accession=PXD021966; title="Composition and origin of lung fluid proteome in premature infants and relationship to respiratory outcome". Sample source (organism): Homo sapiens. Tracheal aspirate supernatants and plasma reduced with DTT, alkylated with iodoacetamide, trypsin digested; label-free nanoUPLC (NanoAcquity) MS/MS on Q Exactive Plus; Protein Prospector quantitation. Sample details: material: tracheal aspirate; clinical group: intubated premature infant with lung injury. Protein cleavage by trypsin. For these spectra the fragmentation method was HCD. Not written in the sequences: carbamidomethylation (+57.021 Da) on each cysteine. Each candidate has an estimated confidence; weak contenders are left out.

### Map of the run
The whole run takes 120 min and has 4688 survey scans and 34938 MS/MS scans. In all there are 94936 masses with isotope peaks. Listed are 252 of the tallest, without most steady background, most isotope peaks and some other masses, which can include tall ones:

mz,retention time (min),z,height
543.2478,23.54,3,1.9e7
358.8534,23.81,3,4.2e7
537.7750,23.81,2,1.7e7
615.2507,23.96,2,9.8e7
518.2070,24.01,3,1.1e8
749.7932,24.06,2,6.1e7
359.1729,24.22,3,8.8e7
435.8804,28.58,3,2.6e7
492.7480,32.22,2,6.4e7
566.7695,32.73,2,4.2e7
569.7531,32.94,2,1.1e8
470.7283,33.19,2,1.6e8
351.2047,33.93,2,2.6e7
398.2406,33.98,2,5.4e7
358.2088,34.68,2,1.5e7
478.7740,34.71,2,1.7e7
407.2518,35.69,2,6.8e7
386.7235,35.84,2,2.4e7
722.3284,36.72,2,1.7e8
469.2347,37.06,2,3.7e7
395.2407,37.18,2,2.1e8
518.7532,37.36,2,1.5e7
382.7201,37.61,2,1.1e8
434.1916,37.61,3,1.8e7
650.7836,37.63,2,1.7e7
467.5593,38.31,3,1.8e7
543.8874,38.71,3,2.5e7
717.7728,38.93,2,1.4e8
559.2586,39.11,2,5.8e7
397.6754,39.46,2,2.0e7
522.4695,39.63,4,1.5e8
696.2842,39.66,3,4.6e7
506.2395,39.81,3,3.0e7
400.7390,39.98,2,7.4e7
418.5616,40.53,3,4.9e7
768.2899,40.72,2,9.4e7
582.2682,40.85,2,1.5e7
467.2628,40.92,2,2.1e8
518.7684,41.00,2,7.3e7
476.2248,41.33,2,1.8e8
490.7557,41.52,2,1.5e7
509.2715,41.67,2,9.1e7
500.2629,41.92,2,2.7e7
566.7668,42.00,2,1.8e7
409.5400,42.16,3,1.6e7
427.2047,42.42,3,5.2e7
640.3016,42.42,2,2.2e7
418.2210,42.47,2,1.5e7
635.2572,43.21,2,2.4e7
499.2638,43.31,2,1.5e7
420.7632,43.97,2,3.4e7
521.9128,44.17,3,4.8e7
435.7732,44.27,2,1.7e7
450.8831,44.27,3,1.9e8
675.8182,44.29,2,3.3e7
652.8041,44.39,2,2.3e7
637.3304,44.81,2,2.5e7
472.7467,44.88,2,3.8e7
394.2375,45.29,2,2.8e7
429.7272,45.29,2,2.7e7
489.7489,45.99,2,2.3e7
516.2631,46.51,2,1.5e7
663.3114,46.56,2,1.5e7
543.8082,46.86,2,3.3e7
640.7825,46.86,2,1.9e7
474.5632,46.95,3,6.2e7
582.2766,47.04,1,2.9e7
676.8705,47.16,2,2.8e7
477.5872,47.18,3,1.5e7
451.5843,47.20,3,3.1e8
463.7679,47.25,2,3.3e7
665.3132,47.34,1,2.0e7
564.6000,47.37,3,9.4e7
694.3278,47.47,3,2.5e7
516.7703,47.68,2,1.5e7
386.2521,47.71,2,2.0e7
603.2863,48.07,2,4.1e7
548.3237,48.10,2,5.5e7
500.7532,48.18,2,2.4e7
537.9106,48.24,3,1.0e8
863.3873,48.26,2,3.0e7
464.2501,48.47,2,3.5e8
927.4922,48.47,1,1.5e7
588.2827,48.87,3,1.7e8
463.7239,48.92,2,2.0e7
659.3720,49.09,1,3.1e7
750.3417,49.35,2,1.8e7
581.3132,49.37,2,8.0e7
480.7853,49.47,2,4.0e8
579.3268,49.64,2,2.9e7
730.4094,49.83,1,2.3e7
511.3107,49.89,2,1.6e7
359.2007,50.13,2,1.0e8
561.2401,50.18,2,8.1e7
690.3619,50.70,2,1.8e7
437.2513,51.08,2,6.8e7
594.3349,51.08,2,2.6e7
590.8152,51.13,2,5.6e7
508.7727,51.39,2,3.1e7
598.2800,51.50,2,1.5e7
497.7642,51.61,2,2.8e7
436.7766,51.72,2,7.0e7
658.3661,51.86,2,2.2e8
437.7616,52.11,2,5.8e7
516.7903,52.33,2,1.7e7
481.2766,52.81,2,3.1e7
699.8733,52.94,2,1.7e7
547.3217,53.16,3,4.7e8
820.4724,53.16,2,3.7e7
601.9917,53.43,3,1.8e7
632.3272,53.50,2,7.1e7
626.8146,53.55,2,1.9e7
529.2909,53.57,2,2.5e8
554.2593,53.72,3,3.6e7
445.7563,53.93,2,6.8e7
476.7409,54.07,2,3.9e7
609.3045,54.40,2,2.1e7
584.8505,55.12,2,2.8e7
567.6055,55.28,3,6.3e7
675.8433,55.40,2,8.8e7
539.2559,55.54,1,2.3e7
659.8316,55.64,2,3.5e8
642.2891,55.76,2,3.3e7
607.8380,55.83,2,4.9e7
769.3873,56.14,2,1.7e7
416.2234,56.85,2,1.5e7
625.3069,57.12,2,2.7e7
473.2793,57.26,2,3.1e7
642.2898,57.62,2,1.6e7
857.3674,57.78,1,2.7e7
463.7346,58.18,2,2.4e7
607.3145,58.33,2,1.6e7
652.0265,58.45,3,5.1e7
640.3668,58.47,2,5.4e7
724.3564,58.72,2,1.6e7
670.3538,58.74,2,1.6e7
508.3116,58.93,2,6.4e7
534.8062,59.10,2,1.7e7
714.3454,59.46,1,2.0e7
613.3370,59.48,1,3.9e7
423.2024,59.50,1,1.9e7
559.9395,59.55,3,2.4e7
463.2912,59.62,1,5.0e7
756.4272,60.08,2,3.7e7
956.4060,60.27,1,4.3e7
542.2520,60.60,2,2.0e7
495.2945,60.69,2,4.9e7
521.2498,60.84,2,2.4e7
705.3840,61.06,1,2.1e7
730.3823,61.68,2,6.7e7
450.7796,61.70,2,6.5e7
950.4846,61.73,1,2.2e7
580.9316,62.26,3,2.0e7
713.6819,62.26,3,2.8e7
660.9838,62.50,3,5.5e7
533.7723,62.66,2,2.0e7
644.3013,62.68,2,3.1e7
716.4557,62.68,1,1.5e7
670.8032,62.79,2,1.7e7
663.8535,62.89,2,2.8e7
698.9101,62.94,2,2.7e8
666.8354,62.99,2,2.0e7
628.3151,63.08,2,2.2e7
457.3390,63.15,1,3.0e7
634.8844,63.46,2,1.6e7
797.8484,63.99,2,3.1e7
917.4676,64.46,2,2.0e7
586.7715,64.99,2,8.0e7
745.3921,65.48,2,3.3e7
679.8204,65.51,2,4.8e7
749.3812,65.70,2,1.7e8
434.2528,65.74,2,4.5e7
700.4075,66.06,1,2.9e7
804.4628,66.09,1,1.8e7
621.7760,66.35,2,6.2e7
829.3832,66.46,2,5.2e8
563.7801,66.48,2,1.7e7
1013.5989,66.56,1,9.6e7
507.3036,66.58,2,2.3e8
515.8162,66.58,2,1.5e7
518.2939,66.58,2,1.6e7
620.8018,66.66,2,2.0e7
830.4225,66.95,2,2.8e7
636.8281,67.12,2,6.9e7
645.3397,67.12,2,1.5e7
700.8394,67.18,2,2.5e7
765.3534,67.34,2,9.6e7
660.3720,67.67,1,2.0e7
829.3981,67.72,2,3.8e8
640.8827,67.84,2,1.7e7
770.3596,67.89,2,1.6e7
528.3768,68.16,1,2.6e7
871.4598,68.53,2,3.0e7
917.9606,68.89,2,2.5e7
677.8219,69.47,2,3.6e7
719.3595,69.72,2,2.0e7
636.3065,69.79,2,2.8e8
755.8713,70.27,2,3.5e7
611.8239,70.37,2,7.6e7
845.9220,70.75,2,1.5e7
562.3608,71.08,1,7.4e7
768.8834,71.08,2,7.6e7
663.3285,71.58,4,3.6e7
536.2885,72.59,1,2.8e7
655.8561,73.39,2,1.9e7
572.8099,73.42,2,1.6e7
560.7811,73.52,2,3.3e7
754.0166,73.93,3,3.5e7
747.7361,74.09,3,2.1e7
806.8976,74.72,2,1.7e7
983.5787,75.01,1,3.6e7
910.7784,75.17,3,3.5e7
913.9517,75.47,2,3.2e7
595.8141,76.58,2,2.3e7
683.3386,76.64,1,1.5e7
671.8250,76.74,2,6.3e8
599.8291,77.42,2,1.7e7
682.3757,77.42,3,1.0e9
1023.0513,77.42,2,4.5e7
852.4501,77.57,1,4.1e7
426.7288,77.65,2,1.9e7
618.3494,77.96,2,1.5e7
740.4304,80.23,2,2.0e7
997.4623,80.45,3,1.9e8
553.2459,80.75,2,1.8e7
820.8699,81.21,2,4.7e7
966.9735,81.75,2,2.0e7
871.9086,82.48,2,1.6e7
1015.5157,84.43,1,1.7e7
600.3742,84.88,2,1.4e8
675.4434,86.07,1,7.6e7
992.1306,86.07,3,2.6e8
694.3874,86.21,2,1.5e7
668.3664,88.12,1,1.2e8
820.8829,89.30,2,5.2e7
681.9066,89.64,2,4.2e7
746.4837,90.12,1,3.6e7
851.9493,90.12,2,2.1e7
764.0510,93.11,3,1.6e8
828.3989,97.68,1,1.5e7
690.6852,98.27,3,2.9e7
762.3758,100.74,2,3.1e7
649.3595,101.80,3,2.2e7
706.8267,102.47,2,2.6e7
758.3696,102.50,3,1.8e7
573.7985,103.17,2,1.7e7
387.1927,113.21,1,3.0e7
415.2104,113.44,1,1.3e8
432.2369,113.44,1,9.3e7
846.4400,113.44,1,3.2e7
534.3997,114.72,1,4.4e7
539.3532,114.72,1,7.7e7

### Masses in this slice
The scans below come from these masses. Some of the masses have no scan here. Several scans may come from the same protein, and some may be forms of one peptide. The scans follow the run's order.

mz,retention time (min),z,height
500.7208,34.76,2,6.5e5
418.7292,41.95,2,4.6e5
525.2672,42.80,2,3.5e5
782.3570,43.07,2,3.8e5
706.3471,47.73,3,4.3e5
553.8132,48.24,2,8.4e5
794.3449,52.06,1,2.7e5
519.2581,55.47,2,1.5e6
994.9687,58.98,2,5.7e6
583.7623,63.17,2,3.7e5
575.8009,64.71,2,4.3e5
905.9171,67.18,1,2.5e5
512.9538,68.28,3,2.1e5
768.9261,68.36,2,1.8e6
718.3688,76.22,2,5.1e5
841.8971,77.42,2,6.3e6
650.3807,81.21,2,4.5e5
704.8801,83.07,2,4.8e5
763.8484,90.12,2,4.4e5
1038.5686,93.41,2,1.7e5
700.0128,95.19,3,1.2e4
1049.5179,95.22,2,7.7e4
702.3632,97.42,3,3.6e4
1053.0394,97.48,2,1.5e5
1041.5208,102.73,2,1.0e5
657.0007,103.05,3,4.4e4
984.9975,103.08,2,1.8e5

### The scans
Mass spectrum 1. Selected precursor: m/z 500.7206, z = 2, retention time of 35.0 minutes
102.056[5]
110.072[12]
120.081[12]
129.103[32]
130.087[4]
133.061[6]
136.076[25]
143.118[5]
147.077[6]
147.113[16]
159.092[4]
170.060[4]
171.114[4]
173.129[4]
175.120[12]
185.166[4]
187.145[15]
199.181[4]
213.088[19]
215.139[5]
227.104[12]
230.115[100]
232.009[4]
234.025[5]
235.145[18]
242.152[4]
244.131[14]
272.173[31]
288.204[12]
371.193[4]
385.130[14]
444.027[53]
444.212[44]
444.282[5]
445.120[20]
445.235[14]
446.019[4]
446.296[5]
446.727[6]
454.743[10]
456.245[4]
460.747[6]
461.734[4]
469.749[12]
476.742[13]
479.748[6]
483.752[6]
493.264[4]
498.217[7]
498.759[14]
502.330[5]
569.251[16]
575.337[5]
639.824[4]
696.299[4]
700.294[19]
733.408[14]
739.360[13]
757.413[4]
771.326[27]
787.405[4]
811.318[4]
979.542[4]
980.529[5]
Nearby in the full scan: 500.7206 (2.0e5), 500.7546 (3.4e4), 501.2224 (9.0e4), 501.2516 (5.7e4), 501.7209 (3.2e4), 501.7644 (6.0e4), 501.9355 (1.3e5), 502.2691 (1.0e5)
Peak labels:
ion	m/z
imm H	110.072
y1	133.061
y2-NH3	213.088
y2	230.115
b3	385.130
b4	498.217
b5	569.251
b6	700.294
b7	771.326
Ranked matches:
* SCHLAMAPN (prob. 99%)
From: Lactotransferrin (LTF, P02788)

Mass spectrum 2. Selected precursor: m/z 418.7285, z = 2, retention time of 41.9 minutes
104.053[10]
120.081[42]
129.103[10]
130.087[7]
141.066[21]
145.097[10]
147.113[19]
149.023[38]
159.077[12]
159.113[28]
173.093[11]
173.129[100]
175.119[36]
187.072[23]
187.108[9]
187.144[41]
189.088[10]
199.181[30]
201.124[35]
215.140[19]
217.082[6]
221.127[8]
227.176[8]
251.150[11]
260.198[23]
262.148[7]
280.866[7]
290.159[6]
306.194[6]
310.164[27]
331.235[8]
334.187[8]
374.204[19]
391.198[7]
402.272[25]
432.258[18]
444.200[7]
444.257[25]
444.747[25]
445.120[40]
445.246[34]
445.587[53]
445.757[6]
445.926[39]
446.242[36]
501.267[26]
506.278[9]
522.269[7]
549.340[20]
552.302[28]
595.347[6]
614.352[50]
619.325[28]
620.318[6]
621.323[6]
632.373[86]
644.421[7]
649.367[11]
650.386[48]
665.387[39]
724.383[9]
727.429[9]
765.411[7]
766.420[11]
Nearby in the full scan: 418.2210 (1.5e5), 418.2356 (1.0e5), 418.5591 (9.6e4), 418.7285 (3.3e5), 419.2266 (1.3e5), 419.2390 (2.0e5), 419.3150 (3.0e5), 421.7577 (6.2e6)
Peak labels:
ion	m/z
imm F	120.081
y1-H2O	129.103
y1-NH3	130.087
y1	147.113
a2	159.077
b2	187.072
y2	260.198
y3	331.235
y7-H2O++	374.204
internal TFAA	391.198
y4	402.272
y5	549.340
y6-H2O	632.373
y6	650.386
y7	765.411
Ranked matches:
* ADTFAALK (prob. 99%)
From: Ras GTPase-activating-like protein IQGAP1 (IQGAP1, P46940)

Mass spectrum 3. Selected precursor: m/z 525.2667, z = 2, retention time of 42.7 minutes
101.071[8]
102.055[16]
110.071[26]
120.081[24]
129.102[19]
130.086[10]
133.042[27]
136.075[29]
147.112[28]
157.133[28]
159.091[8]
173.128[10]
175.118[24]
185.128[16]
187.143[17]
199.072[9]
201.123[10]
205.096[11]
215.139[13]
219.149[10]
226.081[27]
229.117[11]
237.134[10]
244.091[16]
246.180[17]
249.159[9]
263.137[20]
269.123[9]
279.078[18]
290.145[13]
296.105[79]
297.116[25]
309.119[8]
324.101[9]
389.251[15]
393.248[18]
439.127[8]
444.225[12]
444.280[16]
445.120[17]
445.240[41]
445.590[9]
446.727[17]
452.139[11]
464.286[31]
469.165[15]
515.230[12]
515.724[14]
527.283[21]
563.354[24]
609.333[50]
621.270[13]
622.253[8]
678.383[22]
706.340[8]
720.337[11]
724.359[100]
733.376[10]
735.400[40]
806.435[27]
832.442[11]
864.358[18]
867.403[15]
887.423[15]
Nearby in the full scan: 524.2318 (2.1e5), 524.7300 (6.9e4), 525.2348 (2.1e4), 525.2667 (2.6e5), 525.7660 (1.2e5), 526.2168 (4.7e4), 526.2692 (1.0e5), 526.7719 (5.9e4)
Peak labels:
ion	m/z
a1	102.055
imm F	120.081
y1-H2O	129.102
y1-NH3	130.086
y1	147.112
b2-H2O	226.081
b2	244.091
y2	246.180
b3-H2O	297.116
y3	393.248
y4	464.286
b5-H2O	469.165
y5	563.354
y6	678.383
y7	735.400
y8	806.435
Ranked matches:
* ENAGDVAFVK (prob. 99%)
From: Lactotransferrin (LTF, P02788)

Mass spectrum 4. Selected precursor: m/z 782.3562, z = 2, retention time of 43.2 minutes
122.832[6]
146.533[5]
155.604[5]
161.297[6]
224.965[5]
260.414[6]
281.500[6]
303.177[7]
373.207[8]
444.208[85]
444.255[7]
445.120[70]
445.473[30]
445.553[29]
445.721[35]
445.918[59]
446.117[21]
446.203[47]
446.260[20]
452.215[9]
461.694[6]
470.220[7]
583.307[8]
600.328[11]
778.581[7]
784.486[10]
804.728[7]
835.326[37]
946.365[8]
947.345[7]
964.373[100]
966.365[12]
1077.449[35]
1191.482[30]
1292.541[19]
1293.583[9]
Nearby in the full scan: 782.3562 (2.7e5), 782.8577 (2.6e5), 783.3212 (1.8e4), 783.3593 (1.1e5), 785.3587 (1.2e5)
Peak labels:
ion	m/z
y2	303.177
b4	373.207
b5-NH3	470.220
b6-NH3	583.307
b6	600.328
y6	835.326
y7-H2O	946.365
y7-NH3	947.345
y7	964.373
y8	1077.449
y9	1191.482
y10	1292.541
Ranked matches:
* TGLTNIEEENCQR (prob. 99%)
From: Ras GTPase-activating-like protein IQGAP1 (IQGAP1, P46940)

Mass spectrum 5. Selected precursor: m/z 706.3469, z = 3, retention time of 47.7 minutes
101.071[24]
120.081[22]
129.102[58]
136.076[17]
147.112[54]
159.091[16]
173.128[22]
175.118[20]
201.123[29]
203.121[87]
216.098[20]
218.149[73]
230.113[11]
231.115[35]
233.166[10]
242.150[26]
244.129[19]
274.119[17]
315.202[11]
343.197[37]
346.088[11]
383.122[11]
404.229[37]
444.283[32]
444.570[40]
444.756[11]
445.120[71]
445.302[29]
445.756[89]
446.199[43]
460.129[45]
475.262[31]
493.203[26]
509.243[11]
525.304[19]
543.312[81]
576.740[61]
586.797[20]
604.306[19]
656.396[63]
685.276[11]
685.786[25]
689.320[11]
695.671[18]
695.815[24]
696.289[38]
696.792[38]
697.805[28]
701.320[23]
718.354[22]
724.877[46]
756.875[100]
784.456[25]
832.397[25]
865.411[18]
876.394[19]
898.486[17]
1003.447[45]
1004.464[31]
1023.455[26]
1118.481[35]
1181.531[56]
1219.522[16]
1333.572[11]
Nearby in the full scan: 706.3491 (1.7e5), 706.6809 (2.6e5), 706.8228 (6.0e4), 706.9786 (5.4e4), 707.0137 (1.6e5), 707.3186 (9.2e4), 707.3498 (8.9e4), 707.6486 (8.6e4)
Peak labels:
ion	m/z
imm Q	101.071
y1-H2O	129.102
y1	147.112
imm W	159.091
y2-NH3	201.123
y2	218.149
b2	244.129
a3	315.202
b3	343.197
y3	404.229
y4	475.262
b5-H2O	525.304
b5	543.312
y5	604.306
b6	656.396
y6-NH3	701.320
y6	718.354
b7	784.456
y7	832.397
b8	898.486
y9	1003.447
y10	1118.481
y11	1219.522
y12	1333.572
Ranked matches:
* KDVTVLQNTDGNNNEAWAK (prob. 99%)
From: Lactotransferrin (LTF, P02788)

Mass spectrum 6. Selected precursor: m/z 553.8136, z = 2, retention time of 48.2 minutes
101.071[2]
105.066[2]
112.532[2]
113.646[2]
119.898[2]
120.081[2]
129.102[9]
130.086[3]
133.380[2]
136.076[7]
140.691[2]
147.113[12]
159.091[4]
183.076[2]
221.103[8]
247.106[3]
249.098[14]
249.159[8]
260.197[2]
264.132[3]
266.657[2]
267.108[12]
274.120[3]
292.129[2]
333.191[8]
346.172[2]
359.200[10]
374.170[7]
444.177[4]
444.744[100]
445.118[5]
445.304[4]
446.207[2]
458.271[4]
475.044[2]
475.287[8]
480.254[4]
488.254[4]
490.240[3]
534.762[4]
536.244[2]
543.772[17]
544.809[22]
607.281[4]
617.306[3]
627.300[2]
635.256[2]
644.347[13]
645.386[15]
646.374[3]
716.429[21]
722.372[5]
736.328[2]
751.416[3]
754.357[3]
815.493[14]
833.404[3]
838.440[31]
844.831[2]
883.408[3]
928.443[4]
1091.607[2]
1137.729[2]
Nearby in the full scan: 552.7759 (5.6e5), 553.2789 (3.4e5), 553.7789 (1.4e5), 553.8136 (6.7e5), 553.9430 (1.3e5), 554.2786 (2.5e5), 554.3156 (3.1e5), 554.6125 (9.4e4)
Peak labels:
ion	m/z
a1	101.071
y1-H2O	129.102
y1-NH3	130.086
imm Y	136.076
y1	147.113
y2	260.197
a2	264.132
b2-H2O	274.120
b2	292.129
b3-NH3	374.170
y4	475.287
p-H2O++	544.809
y6	645.386
y7	716.429
y8	815.493
Ranked matches:
* QYVAGITNLK (prob. 99%)
From: Lactotransferrin (LTF, P02788)

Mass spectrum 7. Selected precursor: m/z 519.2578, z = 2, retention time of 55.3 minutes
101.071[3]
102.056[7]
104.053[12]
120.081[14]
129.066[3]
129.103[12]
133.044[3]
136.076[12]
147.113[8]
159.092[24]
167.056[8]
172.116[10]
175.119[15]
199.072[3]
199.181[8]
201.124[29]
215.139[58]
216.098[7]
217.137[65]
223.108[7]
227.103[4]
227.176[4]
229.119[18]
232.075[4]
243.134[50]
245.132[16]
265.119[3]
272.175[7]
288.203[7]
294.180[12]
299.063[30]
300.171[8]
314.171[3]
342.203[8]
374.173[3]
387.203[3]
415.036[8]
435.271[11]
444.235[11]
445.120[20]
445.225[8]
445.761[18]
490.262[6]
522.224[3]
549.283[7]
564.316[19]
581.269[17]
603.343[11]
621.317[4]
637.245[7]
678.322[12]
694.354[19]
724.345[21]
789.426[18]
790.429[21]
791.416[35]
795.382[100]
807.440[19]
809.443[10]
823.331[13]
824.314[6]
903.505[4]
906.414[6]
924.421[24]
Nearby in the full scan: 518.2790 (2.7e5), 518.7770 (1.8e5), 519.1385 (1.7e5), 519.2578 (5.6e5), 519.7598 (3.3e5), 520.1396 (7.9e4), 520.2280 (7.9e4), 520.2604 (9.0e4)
Peak labels:
ion	m/z
imm E	102.056
imm F	120.081
imm C(cam)	133.044
y1	175.119
a2	215.139
b2	243.134
y2	288.203
b3	314.171
y3	435.271
y4	564.316
y5	724.345
y6	795.382
y7-H2O	906.414
y7	924.421
Ranked matches:
* LEACEFLR (prob. 99%)
From: Lactotransferrin (LTF, P02788)

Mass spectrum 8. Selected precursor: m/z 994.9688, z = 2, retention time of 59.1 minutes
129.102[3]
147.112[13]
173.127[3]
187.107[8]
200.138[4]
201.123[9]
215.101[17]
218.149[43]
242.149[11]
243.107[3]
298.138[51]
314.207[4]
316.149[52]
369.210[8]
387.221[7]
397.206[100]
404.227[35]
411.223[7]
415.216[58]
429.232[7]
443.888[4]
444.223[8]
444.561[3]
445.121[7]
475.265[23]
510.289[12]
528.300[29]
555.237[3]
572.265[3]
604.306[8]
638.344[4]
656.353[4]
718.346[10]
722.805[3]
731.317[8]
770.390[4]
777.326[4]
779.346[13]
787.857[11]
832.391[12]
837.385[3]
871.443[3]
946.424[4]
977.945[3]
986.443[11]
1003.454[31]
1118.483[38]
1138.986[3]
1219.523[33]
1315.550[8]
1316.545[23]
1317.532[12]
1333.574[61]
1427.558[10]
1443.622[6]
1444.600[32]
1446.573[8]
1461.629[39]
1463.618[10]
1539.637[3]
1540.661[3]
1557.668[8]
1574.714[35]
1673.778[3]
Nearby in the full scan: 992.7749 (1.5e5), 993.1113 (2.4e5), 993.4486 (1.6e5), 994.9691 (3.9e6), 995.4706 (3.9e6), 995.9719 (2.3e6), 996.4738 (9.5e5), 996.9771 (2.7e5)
Relative to scan 5, the neutral mass is about 128.10 Da lighter. Shared peaks include scan 5's y4, y5, y6, y7, y9, y10, y11 and y12. Shifted by that mass: scan 5's b3 to 215.101 (b2 here), b5 to 415.216 (b4 here), b6 to 528.300 (b5 here), b7 to 656.353 (b6 here), b8 to 770.390 (b7 here).
Peak labels:
ion	m/z
y1-H2O	129.102
y1	147.112
a2	187.107
y2-H2O	200.138
y2-NH3	201.123
b2	215.101
y2	218.149
internal LQ	242.149
internal QN	243.107
b3-H2O	298.138
internal TVL	314.207
b3	316.149
a4	387.221
b4-H2O	397.206
y3	404.227
b4	415.216
y4	475.265
b5-H2O	510.289
b5	528.300
y5	604.306
b6-H2O	638.344
b6	656.353
y6	718.346
y13-NH3++	722.805
y13++	731.317
b7	770.390
y14-NH3++	779.346
y14++	787.857
y7	832.391
y15++	837.385
b8	871.443
y8	946.424
p-NH3++	986.443
y9	1003.454
y10	1118.483
y11	1219.523
y12-H2O	1315.550
y12-NH3	1316.545
y12	1333.574
y13-H2O	1443.622
y13-NH3	1444.600
y13	1461.629
y14-NH3	1557.668
y14	1574.714
y15	1673.778
Ranked matches:
* DVTVLQNTDGNNNEAWAK (prob. 99%)
From: Lactotransferrin (LTF, P02788)

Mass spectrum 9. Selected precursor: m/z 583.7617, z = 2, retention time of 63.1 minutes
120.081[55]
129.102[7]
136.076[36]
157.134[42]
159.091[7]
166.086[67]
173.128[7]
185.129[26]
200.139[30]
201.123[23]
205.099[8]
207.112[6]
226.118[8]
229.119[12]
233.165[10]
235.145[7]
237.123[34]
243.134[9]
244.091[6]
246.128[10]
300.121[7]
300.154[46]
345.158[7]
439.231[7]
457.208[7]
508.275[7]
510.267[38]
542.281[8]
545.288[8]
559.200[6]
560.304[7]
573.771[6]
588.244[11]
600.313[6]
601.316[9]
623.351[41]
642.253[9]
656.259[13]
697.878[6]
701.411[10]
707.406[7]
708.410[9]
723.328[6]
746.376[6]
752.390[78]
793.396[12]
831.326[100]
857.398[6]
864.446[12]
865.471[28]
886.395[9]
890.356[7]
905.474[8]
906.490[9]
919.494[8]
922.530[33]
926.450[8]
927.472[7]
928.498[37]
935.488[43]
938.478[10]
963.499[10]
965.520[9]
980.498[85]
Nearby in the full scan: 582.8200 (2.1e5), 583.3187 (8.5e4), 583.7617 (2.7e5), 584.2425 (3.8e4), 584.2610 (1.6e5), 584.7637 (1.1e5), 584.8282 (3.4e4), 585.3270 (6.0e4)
Peak labels:
ion	m/z
imm F	120.081
y1	166.086
y2	237.123
internal AGD	244.091
a2	246.128
b3	345.158
b5	588.244
b6-NH3	642.253
b8	831.326
Ranked matches:
* CLAENAGDVAF (prob. 99%)
From: Lactotransferrin (LTF, P02788)

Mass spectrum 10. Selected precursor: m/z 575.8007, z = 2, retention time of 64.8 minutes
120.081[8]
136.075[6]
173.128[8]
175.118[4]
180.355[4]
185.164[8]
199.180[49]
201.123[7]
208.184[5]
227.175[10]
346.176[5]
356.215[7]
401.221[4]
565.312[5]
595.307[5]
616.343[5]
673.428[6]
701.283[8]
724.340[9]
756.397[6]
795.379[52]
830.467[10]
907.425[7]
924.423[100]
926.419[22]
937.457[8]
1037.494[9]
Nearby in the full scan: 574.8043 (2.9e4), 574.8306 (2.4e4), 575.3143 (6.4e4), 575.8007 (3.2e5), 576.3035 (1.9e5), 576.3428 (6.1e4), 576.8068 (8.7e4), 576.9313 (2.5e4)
Relative to scan 7, this peptide measures about 113.09 Da heavier. The peaks in common include scan 7's y1, y5, y6 and y7. Moved by the same mass: that scan's b2 to 356.215 (b3 here).
Peak labels:
ion	m/z
imm F	120.081
y1	175.118
a2	199.180
b2	227.175
b3	356.215
y5	724.340
y6	795.379
y7	924.423
y8	1037.494
Ranked matches:
* LLEACEFLR (prob. 99%)
From: Lactotransferrin (LTF, P02788)

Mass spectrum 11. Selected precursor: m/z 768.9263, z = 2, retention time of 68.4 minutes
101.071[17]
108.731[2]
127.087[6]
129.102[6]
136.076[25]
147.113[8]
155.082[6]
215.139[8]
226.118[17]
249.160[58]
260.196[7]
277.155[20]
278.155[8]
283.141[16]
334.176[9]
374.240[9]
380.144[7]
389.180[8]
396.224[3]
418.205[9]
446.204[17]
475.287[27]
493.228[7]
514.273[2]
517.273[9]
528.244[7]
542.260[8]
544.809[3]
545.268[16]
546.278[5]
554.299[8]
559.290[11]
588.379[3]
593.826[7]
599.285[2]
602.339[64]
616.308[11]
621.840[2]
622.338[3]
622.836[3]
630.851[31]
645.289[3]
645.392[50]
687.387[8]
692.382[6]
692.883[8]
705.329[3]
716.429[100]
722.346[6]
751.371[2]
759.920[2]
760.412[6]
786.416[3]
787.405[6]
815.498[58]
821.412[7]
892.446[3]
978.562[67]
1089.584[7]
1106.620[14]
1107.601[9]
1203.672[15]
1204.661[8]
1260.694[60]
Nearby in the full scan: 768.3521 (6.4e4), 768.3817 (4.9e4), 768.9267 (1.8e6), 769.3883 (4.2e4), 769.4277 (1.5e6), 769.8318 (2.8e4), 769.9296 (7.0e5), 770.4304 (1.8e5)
Compared with scan 6, the neutral mass is about 430.23 Da heavier. Shared peaks include scan 6's y1, y2, y4, y6, y7 and y8. Moved by the same mass: scan 6's b2 to 722.346 (b6 here).
Peak labels:
ion	m/z
imm Q	101.071
internal GP-CO	127.087
y1-H2O	129.102
imm Y	136.076
y1	147.113
internal GP	155.082
internal IT	215.139
internal PQ	226.118
a2	249.160
y2	260.196
b2	277.155
internal GPQ	283.141
b3	334.176
y3	374.240
internal PQY	389.180
internal LGPQ	396.224
internal GPQY	446.204
y4	475.287
b5-NH3	542.260
y10-H2O++	544.809
b5	559.290
y11-NH3++	593.826
y11++	602.339
internal PQYVAG	616.308
y12-H2O++	621.840
y12-NH3++	622.338
y12-NH3++ isotope	622.836
y12++	630.851
y6	645.392
y13++	687.387
b6-NH3	705.329
y7	716.429
b6	722.346
p-H2O++	759.920
p-NH3++	760.412
y8	815.498
b7	821.412
y9	978.562
y10-NH3	1089.584
y10	1106.620
y11	1203.672
y12	1260.694
Ranked matches:
* YLGPQYVAGITNLK (prob. 99%)
From: Lactotransferrin (LTF, P02788)

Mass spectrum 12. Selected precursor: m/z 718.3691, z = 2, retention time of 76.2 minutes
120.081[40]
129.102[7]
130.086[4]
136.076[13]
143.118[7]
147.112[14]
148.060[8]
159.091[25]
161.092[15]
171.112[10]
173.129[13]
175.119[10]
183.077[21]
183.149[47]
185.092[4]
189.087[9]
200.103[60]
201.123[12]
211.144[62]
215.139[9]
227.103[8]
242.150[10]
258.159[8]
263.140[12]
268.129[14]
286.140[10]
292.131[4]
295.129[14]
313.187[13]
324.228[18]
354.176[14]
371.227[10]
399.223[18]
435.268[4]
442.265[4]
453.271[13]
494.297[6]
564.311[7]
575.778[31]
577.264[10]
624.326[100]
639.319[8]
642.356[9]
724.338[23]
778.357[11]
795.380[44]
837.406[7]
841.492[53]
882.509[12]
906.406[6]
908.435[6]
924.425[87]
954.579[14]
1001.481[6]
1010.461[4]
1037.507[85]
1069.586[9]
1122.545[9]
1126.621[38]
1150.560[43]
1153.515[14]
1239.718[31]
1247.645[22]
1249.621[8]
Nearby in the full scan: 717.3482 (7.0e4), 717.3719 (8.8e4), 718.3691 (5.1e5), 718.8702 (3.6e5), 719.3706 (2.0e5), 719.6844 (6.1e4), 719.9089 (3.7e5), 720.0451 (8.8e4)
Relative to scan 10, this peptide measures about 285.14 Da heavier. Recurring here: scan 10's y1, y5, y6, y7 and y8.
Peak labels:
ion	m/z
imm F	120.081
a2	161.092
y1	175.119
internal PL-CO	183.149
internal SP	185.092
b2	189.087
internal PL	211.144
b3-H2O	268.129
b3	286.140
internal PLL	324.228
a4	371.227
b4	399.223
y3	435.268
internal PLLE	453.271
b5-H2O	494.297
y4	564.311
y10++	624.326
y5	724.338
y6-NH3	778.357
y6	795.380
y7-H2O	906.406
y7	924.425
y8	1037.507
y10	1247.645
Ranked matches:
* TSPLLEACEFLR (prob. 99%)
From: Lactotransferrin (LTF, P02788)

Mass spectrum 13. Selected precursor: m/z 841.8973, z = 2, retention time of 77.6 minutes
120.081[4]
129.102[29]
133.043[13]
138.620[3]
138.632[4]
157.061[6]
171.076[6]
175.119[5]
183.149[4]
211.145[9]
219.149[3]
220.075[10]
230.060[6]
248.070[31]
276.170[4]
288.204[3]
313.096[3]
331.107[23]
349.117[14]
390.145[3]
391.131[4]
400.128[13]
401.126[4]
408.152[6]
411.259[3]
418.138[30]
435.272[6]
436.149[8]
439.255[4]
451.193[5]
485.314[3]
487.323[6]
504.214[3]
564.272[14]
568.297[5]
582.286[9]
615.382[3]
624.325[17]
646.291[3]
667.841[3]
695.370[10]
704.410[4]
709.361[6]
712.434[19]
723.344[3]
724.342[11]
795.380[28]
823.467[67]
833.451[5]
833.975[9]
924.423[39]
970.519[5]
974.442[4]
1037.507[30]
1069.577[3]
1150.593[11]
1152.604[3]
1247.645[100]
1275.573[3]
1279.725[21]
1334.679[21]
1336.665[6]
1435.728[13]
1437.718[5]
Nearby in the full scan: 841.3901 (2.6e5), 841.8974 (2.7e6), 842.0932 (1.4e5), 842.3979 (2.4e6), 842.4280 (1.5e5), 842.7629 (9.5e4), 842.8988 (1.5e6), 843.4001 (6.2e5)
Compared with scan 12, this peptide measures about 247.06 Da heavier. The peaks in common include scan 12's y1, y3, y5, y6, y7, y8, y10 and y10++. Moved by the same mass: that scan's b2 to 436.149 (b4 here), b4 to 646.291 (b6 here).
Peak labels:
ion	m/z
imm F	120.081
a1	133.043
y1	175.119
internal PL-CO	183.149
internal PL	211.145
a2	220.075
b2-H2O	230.060
b2	248.070
y2	288.204
b3-H2O	331.107
b3	349.117
a4	408.152
internal SPLL	411.259
b4-H2O	418.138
y3	435.272
b4	436.149
y10++	624.325
b6	646.291
y11++	667.841
y12-H2O++	709.361
y5	724.342
y6	795.380
y7	924.423
y8	1037.507
y9	1150.593
y10	1247.645
y11	1334.679
y12	1435.728
Ranked matches:
* CSTSPLLEACEFLR (prob. 99%)
From: Lactotransferrin (LTF, P02788)

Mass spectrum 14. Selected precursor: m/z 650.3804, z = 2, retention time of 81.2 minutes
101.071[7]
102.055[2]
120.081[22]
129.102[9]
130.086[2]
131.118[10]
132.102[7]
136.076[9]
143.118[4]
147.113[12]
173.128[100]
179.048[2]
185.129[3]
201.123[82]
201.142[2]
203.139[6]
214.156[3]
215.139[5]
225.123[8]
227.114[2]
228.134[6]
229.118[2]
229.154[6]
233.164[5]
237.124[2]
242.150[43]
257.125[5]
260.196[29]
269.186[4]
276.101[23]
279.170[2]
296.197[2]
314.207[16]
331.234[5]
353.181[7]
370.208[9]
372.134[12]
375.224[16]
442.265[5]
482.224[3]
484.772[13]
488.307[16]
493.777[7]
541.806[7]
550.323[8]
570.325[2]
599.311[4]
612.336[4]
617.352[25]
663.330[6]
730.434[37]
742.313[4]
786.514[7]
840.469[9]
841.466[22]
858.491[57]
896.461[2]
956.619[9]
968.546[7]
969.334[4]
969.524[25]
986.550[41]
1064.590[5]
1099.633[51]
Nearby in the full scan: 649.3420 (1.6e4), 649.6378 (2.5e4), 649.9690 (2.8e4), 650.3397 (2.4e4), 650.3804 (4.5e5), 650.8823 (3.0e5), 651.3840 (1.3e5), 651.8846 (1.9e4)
Peak labels:
ion	m/z
imm Q	101.071
imm E	102.055
y1-H2O	129.102
y1-NH3	130.086
y1	147.113
a2	173.128
b2	201.123
internal LQ-CO	214.156
internal LD	229.118
internal LQ	242.150
internal QQ	257.125
y2	260.196
b3-H2O	296.197
b3	314.207
internal LQQ	370.208
y3	375.224
b4	442.265
y8-H2O++	484.772
y4	488.307
y8++	493.777
y9-NH3++	541.806
y9++	550.323
b5	570.325
y5	617.352
y6	730.434
y7-NH3	841.466
y7	858.491
y8-H2O	968.546
y8-NH3	969.524
y8	986.550
y9	1099.633
Ranked matches:
* SILQQIELDLK (prob. 99%)
From: Eukaryotic initiation factor 4A-I (EIF4A1, P60842)

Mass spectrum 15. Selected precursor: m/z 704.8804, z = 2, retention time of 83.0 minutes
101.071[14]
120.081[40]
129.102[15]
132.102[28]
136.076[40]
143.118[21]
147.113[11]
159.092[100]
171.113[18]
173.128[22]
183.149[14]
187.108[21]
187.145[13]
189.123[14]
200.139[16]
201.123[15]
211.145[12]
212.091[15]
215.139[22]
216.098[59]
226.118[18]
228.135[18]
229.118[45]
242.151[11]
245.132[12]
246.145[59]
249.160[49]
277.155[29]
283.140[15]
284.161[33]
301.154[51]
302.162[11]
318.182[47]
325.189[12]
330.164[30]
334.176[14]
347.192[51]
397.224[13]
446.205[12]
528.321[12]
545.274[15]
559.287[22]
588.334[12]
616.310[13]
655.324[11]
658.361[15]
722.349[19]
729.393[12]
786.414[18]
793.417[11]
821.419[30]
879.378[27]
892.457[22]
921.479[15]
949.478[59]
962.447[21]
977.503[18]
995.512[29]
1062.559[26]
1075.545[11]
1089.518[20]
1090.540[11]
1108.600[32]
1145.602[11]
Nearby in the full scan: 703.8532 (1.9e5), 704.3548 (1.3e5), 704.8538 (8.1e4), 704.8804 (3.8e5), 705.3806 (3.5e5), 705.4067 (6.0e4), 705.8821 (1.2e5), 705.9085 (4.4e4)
Relative to scan 11, this peptide measures about 128.09 Da lighter. Recurring here: that scan's b2, b3, b5, b6 and b7. Shifted by that mass: scan 11's y2 to 132.102 (y1 here), y3 to 246.145 (y2 here), y4 to 347.192 (y3 here), y7 to 588.334 (y6 here).
Peak labels:
ion	m/z
imm Q	101.071
y1	132.102
imm Y	136.076
y2-H2O	228.135
y2-NH3	229.118
internal AGI	242.151
y2	246.145
a2	249.160
b2	277.155
internal GPQ	283.140
y3-NH3	330.164
b3	334.176
y3	347.192
internal GPQY	446.205
b5	559.287
y6	588.334
internal PQYVAG	616.310
b6	722.349
b7	821.419
b8	892.457
a9	921.479
b9	949.478
b10	1062.559
b11-H2O	1145.602
Ranked matches:
* YLGPQYVAGITNL (prob. 99%)
From: Lactotransferrin (LTF, P02788)

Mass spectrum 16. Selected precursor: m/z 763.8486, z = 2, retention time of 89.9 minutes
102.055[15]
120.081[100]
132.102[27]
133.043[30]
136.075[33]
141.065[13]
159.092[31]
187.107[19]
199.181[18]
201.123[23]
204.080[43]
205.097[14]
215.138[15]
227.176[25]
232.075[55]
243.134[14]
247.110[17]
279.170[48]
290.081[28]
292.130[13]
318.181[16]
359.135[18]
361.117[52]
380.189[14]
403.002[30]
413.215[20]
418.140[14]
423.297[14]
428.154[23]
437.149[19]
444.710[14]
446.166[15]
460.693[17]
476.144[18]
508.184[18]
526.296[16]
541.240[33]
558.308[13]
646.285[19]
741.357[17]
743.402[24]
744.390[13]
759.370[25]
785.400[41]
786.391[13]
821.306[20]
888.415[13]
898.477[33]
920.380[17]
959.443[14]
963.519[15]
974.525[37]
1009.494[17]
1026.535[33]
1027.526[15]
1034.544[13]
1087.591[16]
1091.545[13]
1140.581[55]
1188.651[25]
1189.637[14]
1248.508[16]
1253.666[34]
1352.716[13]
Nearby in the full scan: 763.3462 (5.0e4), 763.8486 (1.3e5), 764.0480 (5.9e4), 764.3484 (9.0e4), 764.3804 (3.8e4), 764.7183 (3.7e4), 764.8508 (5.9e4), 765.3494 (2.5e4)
Compared with scan 13, this peptide measures about 156.10 Da lighter. The peaks in common include scan 13's b6. Shifted by that mass: scan 13's y2 to 132.102 (y1 here), y3 to 279.170 (y2 here), y10 to 1091.545 (y9 here).
Peak labels:
ion	m/z
imm E	102.055
imm F	120.081
y1	132.102
a1	133.043
y2	279.170
internal EAC	361.117
b4-H2O	418.140
internal CEF	437.149
internal ACEF	508.184
b6	646.285
b7-H2O	741.357
b7	759.370
b8	888.415
b9	959.443
y9	1091.545
Ranked matches:
* CSTSPLLEACEFL (prob. 99%)
From: Lactotransferrin (LTF, P02788)

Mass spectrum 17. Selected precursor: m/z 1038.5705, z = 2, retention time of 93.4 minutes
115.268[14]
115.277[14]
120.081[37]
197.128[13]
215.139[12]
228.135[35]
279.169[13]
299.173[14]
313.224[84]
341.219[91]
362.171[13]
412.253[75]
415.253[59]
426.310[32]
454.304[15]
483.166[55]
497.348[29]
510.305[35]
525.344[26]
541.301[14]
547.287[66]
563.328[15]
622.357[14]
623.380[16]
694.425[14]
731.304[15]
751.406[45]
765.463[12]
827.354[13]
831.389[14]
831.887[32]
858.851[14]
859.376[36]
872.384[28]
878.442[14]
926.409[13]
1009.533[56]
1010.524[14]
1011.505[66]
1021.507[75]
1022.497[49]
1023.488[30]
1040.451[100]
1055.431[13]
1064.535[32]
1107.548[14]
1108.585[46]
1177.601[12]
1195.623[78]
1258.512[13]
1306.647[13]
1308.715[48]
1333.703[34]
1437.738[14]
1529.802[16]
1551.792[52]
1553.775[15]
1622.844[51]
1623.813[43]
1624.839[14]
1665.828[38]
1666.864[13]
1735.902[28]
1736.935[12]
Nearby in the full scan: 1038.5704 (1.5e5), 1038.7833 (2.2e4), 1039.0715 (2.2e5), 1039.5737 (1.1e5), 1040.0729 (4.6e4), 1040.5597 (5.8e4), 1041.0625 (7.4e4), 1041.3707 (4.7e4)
Peak labels:
ion	m/z
b3	228.135
internal LAN	299.173
a4	313.224
b4	341.219
internal ILAN	412.253
a5	426.310
b5	454.304
a6	497.348
y5	510.305
b6	525.344
b7-NH3	622.357
y6	623.380
y7	694.425
b8-NH3	751.406
y8	765.463
y10	1009.533
y11	1108.585
y12-H2O	1177.601
y12	1195.623
y13	1308.715
y14	1437.738
y15	1551.792
y16	1622.844
y17	1735.902
Ranked matches:
* IGGILANELSVDEAALHAAVI (prob. 99%)
From: Ras GTPase-activating-like protein IQGAP1 (IQGAP1, P46940) (or a close relative)

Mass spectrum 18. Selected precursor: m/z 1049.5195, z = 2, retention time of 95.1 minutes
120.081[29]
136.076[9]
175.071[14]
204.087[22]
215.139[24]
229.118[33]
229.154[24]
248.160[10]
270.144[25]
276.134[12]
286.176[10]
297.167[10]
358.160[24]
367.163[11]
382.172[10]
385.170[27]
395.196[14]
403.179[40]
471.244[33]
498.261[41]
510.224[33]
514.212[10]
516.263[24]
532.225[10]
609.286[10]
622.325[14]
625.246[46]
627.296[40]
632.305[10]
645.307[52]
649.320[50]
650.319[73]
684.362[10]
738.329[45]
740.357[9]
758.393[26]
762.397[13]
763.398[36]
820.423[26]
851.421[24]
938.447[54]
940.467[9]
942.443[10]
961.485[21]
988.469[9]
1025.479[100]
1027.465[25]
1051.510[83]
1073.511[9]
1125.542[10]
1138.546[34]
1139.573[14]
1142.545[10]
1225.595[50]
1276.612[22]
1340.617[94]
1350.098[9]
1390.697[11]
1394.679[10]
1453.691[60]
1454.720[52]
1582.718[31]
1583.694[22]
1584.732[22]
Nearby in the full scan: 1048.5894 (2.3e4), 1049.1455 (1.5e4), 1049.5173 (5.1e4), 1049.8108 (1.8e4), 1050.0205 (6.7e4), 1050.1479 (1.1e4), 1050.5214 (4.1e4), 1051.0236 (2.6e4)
Peak labels:
ion	m/z
b2	175.071
internal ID	229.118
y2	248.160
b3-H2O	270.144
internal DLE	358.160
b4-H2O	385.170
y3	395.196
b4	403.179
internal IDLE	471.244
b5-H2O	498.261
y4	510.224
b5	516.263
y5	625.246
b6-H2O	627.296
b6	645.307
y6	738.329
b7	758.393
y7	851.421
y8	938.447
b9-H2O	942.443
y9-CH4SO	961.485
y9	1025.479
y10	1138.546
b11-H2O	1142.545
y11	1225.595
y12	1340.617
y13	1453.691
Ranked matches:
* SSIDLEIDSLSSLLDDM[+15.9949]TK (prob. 90%)
From: Zyxin (ZYX, Q15942)

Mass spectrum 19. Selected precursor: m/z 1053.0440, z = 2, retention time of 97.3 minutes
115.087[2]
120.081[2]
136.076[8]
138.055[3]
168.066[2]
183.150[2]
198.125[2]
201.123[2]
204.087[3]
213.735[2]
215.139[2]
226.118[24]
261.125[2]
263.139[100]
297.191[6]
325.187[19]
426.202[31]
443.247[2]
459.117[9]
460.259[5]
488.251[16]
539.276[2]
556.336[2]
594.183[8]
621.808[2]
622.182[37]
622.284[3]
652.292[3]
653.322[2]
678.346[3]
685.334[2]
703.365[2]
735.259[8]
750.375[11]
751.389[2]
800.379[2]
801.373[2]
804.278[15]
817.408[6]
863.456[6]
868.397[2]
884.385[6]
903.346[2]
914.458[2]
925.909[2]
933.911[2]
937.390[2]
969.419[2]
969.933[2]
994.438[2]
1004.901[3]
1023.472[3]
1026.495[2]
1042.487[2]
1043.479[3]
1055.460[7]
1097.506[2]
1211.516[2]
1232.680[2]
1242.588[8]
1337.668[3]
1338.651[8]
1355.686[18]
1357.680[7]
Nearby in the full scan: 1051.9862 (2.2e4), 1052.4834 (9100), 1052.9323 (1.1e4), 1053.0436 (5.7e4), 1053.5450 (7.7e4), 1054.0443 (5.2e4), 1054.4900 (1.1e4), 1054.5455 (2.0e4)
Peak labels:
ion	m/z
imm F	120.081
imm Y	136.076
b2	201.123
internal PQ	226.118
internal LM[+15.9949]	261.125
y2	263.139
internal PQV	325.187
y3	426.202
b4	443.247
internal PQVY	488.251
internal PEAQL	539.276
b5	556.336
y5	653.322
b6	703.365
y6	750.375
b7-NH3	800.379
b7	817.408
y7	863.456
b8	914.458
b9-NH3	1026.495
b10-NH3	1097.506
b11	1242.588
b12-H2O	1337.668
b12-NH3	1338.651
b12	1355.686
Ranked matches:
* TVLELM[+15.9949]NPEAQLPQVYPF (prob. 90%)
From: Ras GTPase-activating-like protein IQGAP1 (IQGAP1, P46940)

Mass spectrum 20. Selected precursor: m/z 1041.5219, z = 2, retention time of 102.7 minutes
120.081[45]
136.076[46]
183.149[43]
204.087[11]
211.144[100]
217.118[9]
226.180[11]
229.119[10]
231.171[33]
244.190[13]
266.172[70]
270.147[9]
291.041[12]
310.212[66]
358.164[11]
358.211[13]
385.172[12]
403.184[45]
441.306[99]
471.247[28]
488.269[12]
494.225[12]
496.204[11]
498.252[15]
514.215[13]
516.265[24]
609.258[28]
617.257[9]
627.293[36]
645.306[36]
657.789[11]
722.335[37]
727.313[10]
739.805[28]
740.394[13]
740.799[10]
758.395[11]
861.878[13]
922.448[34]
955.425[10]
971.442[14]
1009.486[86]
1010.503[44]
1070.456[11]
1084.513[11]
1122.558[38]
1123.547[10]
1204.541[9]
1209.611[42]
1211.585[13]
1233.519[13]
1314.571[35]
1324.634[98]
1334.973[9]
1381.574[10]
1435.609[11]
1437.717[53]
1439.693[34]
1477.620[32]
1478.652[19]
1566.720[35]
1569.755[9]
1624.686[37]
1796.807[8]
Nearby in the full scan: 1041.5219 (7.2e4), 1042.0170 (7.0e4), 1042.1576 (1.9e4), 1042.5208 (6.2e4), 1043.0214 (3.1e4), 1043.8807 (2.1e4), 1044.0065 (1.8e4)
Against scan 18, this peptide measures about 16.00 Da lighter. Recurring here: that scan's b4, b5, b6 and b7. Shifted by that mass: that scan's y4 to 494.225, y5 to 609.258, y6 to 722.335, y8 to 922.448, y9 to 1009.486.
Peak labels:
ion	m/z
b3-H2O	270.147
b4-H2O	385.172
b4	403.184
internal IDLE	471.247
a5	488.269
y4	494.225
b5-H2O	498.252
b5	516.265
y5	609.258
b6-H2O	627.293
b6	645.306
y6	722.335
b7-H2O	740.394
b7	758.395
y8	922.448
y9	1009.486
y10	1122.558
y11	1209.611
y12	1324.634
y13	1437.717
Ranked matches:
* SSIDLEIDSLSSLLDDMTK (prob. 90%)
From: Zyxin (ZYX, Q15942)

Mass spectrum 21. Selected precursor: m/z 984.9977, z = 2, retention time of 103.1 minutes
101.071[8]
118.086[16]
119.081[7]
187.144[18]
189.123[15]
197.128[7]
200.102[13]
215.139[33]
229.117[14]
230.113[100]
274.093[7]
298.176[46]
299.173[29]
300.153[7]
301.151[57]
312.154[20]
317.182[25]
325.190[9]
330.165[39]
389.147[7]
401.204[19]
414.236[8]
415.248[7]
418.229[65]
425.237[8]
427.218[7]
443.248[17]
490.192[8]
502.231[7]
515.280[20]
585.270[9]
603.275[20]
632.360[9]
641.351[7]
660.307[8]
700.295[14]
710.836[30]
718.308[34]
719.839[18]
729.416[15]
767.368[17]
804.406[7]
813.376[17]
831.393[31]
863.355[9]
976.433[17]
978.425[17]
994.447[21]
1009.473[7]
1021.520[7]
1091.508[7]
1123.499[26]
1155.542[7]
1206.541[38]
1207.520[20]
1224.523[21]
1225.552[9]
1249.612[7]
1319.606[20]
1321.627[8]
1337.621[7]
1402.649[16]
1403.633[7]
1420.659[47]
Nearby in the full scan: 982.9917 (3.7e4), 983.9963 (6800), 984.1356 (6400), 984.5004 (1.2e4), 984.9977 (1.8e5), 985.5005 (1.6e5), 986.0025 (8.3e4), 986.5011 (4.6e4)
Peak labels:
ion	m/z
imm Q	101.071
y1	118.086
internal TL-CO	187.144
y2	189.123
internal TL-H2O	197.128
internal QA	200.102
internal TL	215.139
b2	229.117
internal TQ	230.113
y3-H2O	299.173
y3-NH3	300.153
internal TQA	301.151
b3-H2O	312.154
y3	317.182
b3	330.165
internal LCD	389.147
y4-NH3	401.204
internal ITQA	414.236
y4	418.229
b4-H2O	425.237
b4	443.248
internal DTLC	490.192
internal LCDL	502.231
b5-H2O	585.270
b5	603.275
y6	632.360
b6-H2O	700.295
b6	718.308
b7-H2O	813.376
b7	831.393
b8-H2O	976.433
b8	994.447
b9	1123.499
b10-H2O	1206.541
b11-H2O	1319.606
b11	1337.621
b12-H2O	1420.659
Ranked matches:
* LDTLCDLYETLTITQAV (prob. 99%)
From: Eukaryotic initiation factor 4A-I (EIF4A1, P60842) (or a close relative)

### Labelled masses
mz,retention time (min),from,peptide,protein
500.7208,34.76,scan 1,SCHLAMAPN,LTF
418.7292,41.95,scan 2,ADTFAALK,IQGAP1
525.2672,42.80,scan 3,ENAGDVAFVK,LTF
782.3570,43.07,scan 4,TGLTNIEEENCQR,IQGAP1
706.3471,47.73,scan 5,KDVTVLQNTDGNNNEAWAK,LTF
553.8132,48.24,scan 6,QYVAGITNLK,LTF
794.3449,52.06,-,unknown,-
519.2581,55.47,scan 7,LEACEFLR,LTF
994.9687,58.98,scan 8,DVTVLQNTDGNNNEAWAK,LTF
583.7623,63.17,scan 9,CLAENAGDVAF,LTF
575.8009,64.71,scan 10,LLEACEFLR,LTF
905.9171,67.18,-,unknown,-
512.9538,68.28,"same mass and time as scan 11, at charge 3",YLGPQYVAGITNLK,LTF
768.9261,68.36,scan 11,YLGPQYVAGITNLK,LTF
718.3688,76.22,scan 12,TSPLLEACEFLR,LTF
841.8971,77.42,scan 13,CSTSPLLEACEFLR,LTF
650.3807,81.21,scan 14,SILQQIELDLK,EIF4A1
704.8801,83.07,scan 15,YLGPQYVAGITNL,LTF
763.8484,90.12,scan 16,CSTSPLLEACEFL,LTF
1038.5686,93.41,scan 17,IGGILANELSVDEAALHAAVI,IQGAP1 (or a close relative)
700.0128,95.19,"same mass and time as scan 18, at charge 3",SSIDLEIDSLSSLLDDM[+15.9949]TK,ZYX
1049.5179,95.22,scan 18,SSIDLEIDSLSSLLDDM[+15.9949]TK,ZYX
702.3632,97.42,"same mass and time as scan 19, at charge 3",TVLELM[+15.9949]NPEAQLPQVYPF,IQGAP1
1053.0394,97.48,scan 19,TVLELM[+15.9949]NPEAQLPQVYPF,IQGAP1
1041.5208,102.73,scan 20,SSIDLEIDSLSSLLDDMTK,ZYX
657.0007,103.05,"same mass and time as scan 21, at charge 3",LDTLCDLYETLTITQAV,EIF4A1 (or a close relative)
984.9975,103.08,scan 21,LDTLCDLYETLTITQAV,EIF4A1 (or a close relative)

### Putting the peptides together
- Scans 1, 3, 5, 6, 7, 8, 9, 10, 11, 12, 13, 15 and 16: 13 peptides of Lactotransferrin (LTF, P02788). These scans cover residues 553-583, 607-615, 681-694 and 696-709 of its 710 residues.
- Scans 2, 4, 17 and 19: 4 peptides of Ras GTPase-activating-like protein IQGAP1 (IQGAP1, P46940). These scans cover residues 202-222, 234-241, 407-424 and 484-496 of its 1657 residues. 1 of the peptides could also come from a close relative.
- Scans 14 and 21: 2 peptides of Eukaryotic initiation factor 4A-I (EIF4A1, P60842). These scans cover residues 89-99 and 260-276 of its 406 residues. 1 of the peptides could also come from a close relative.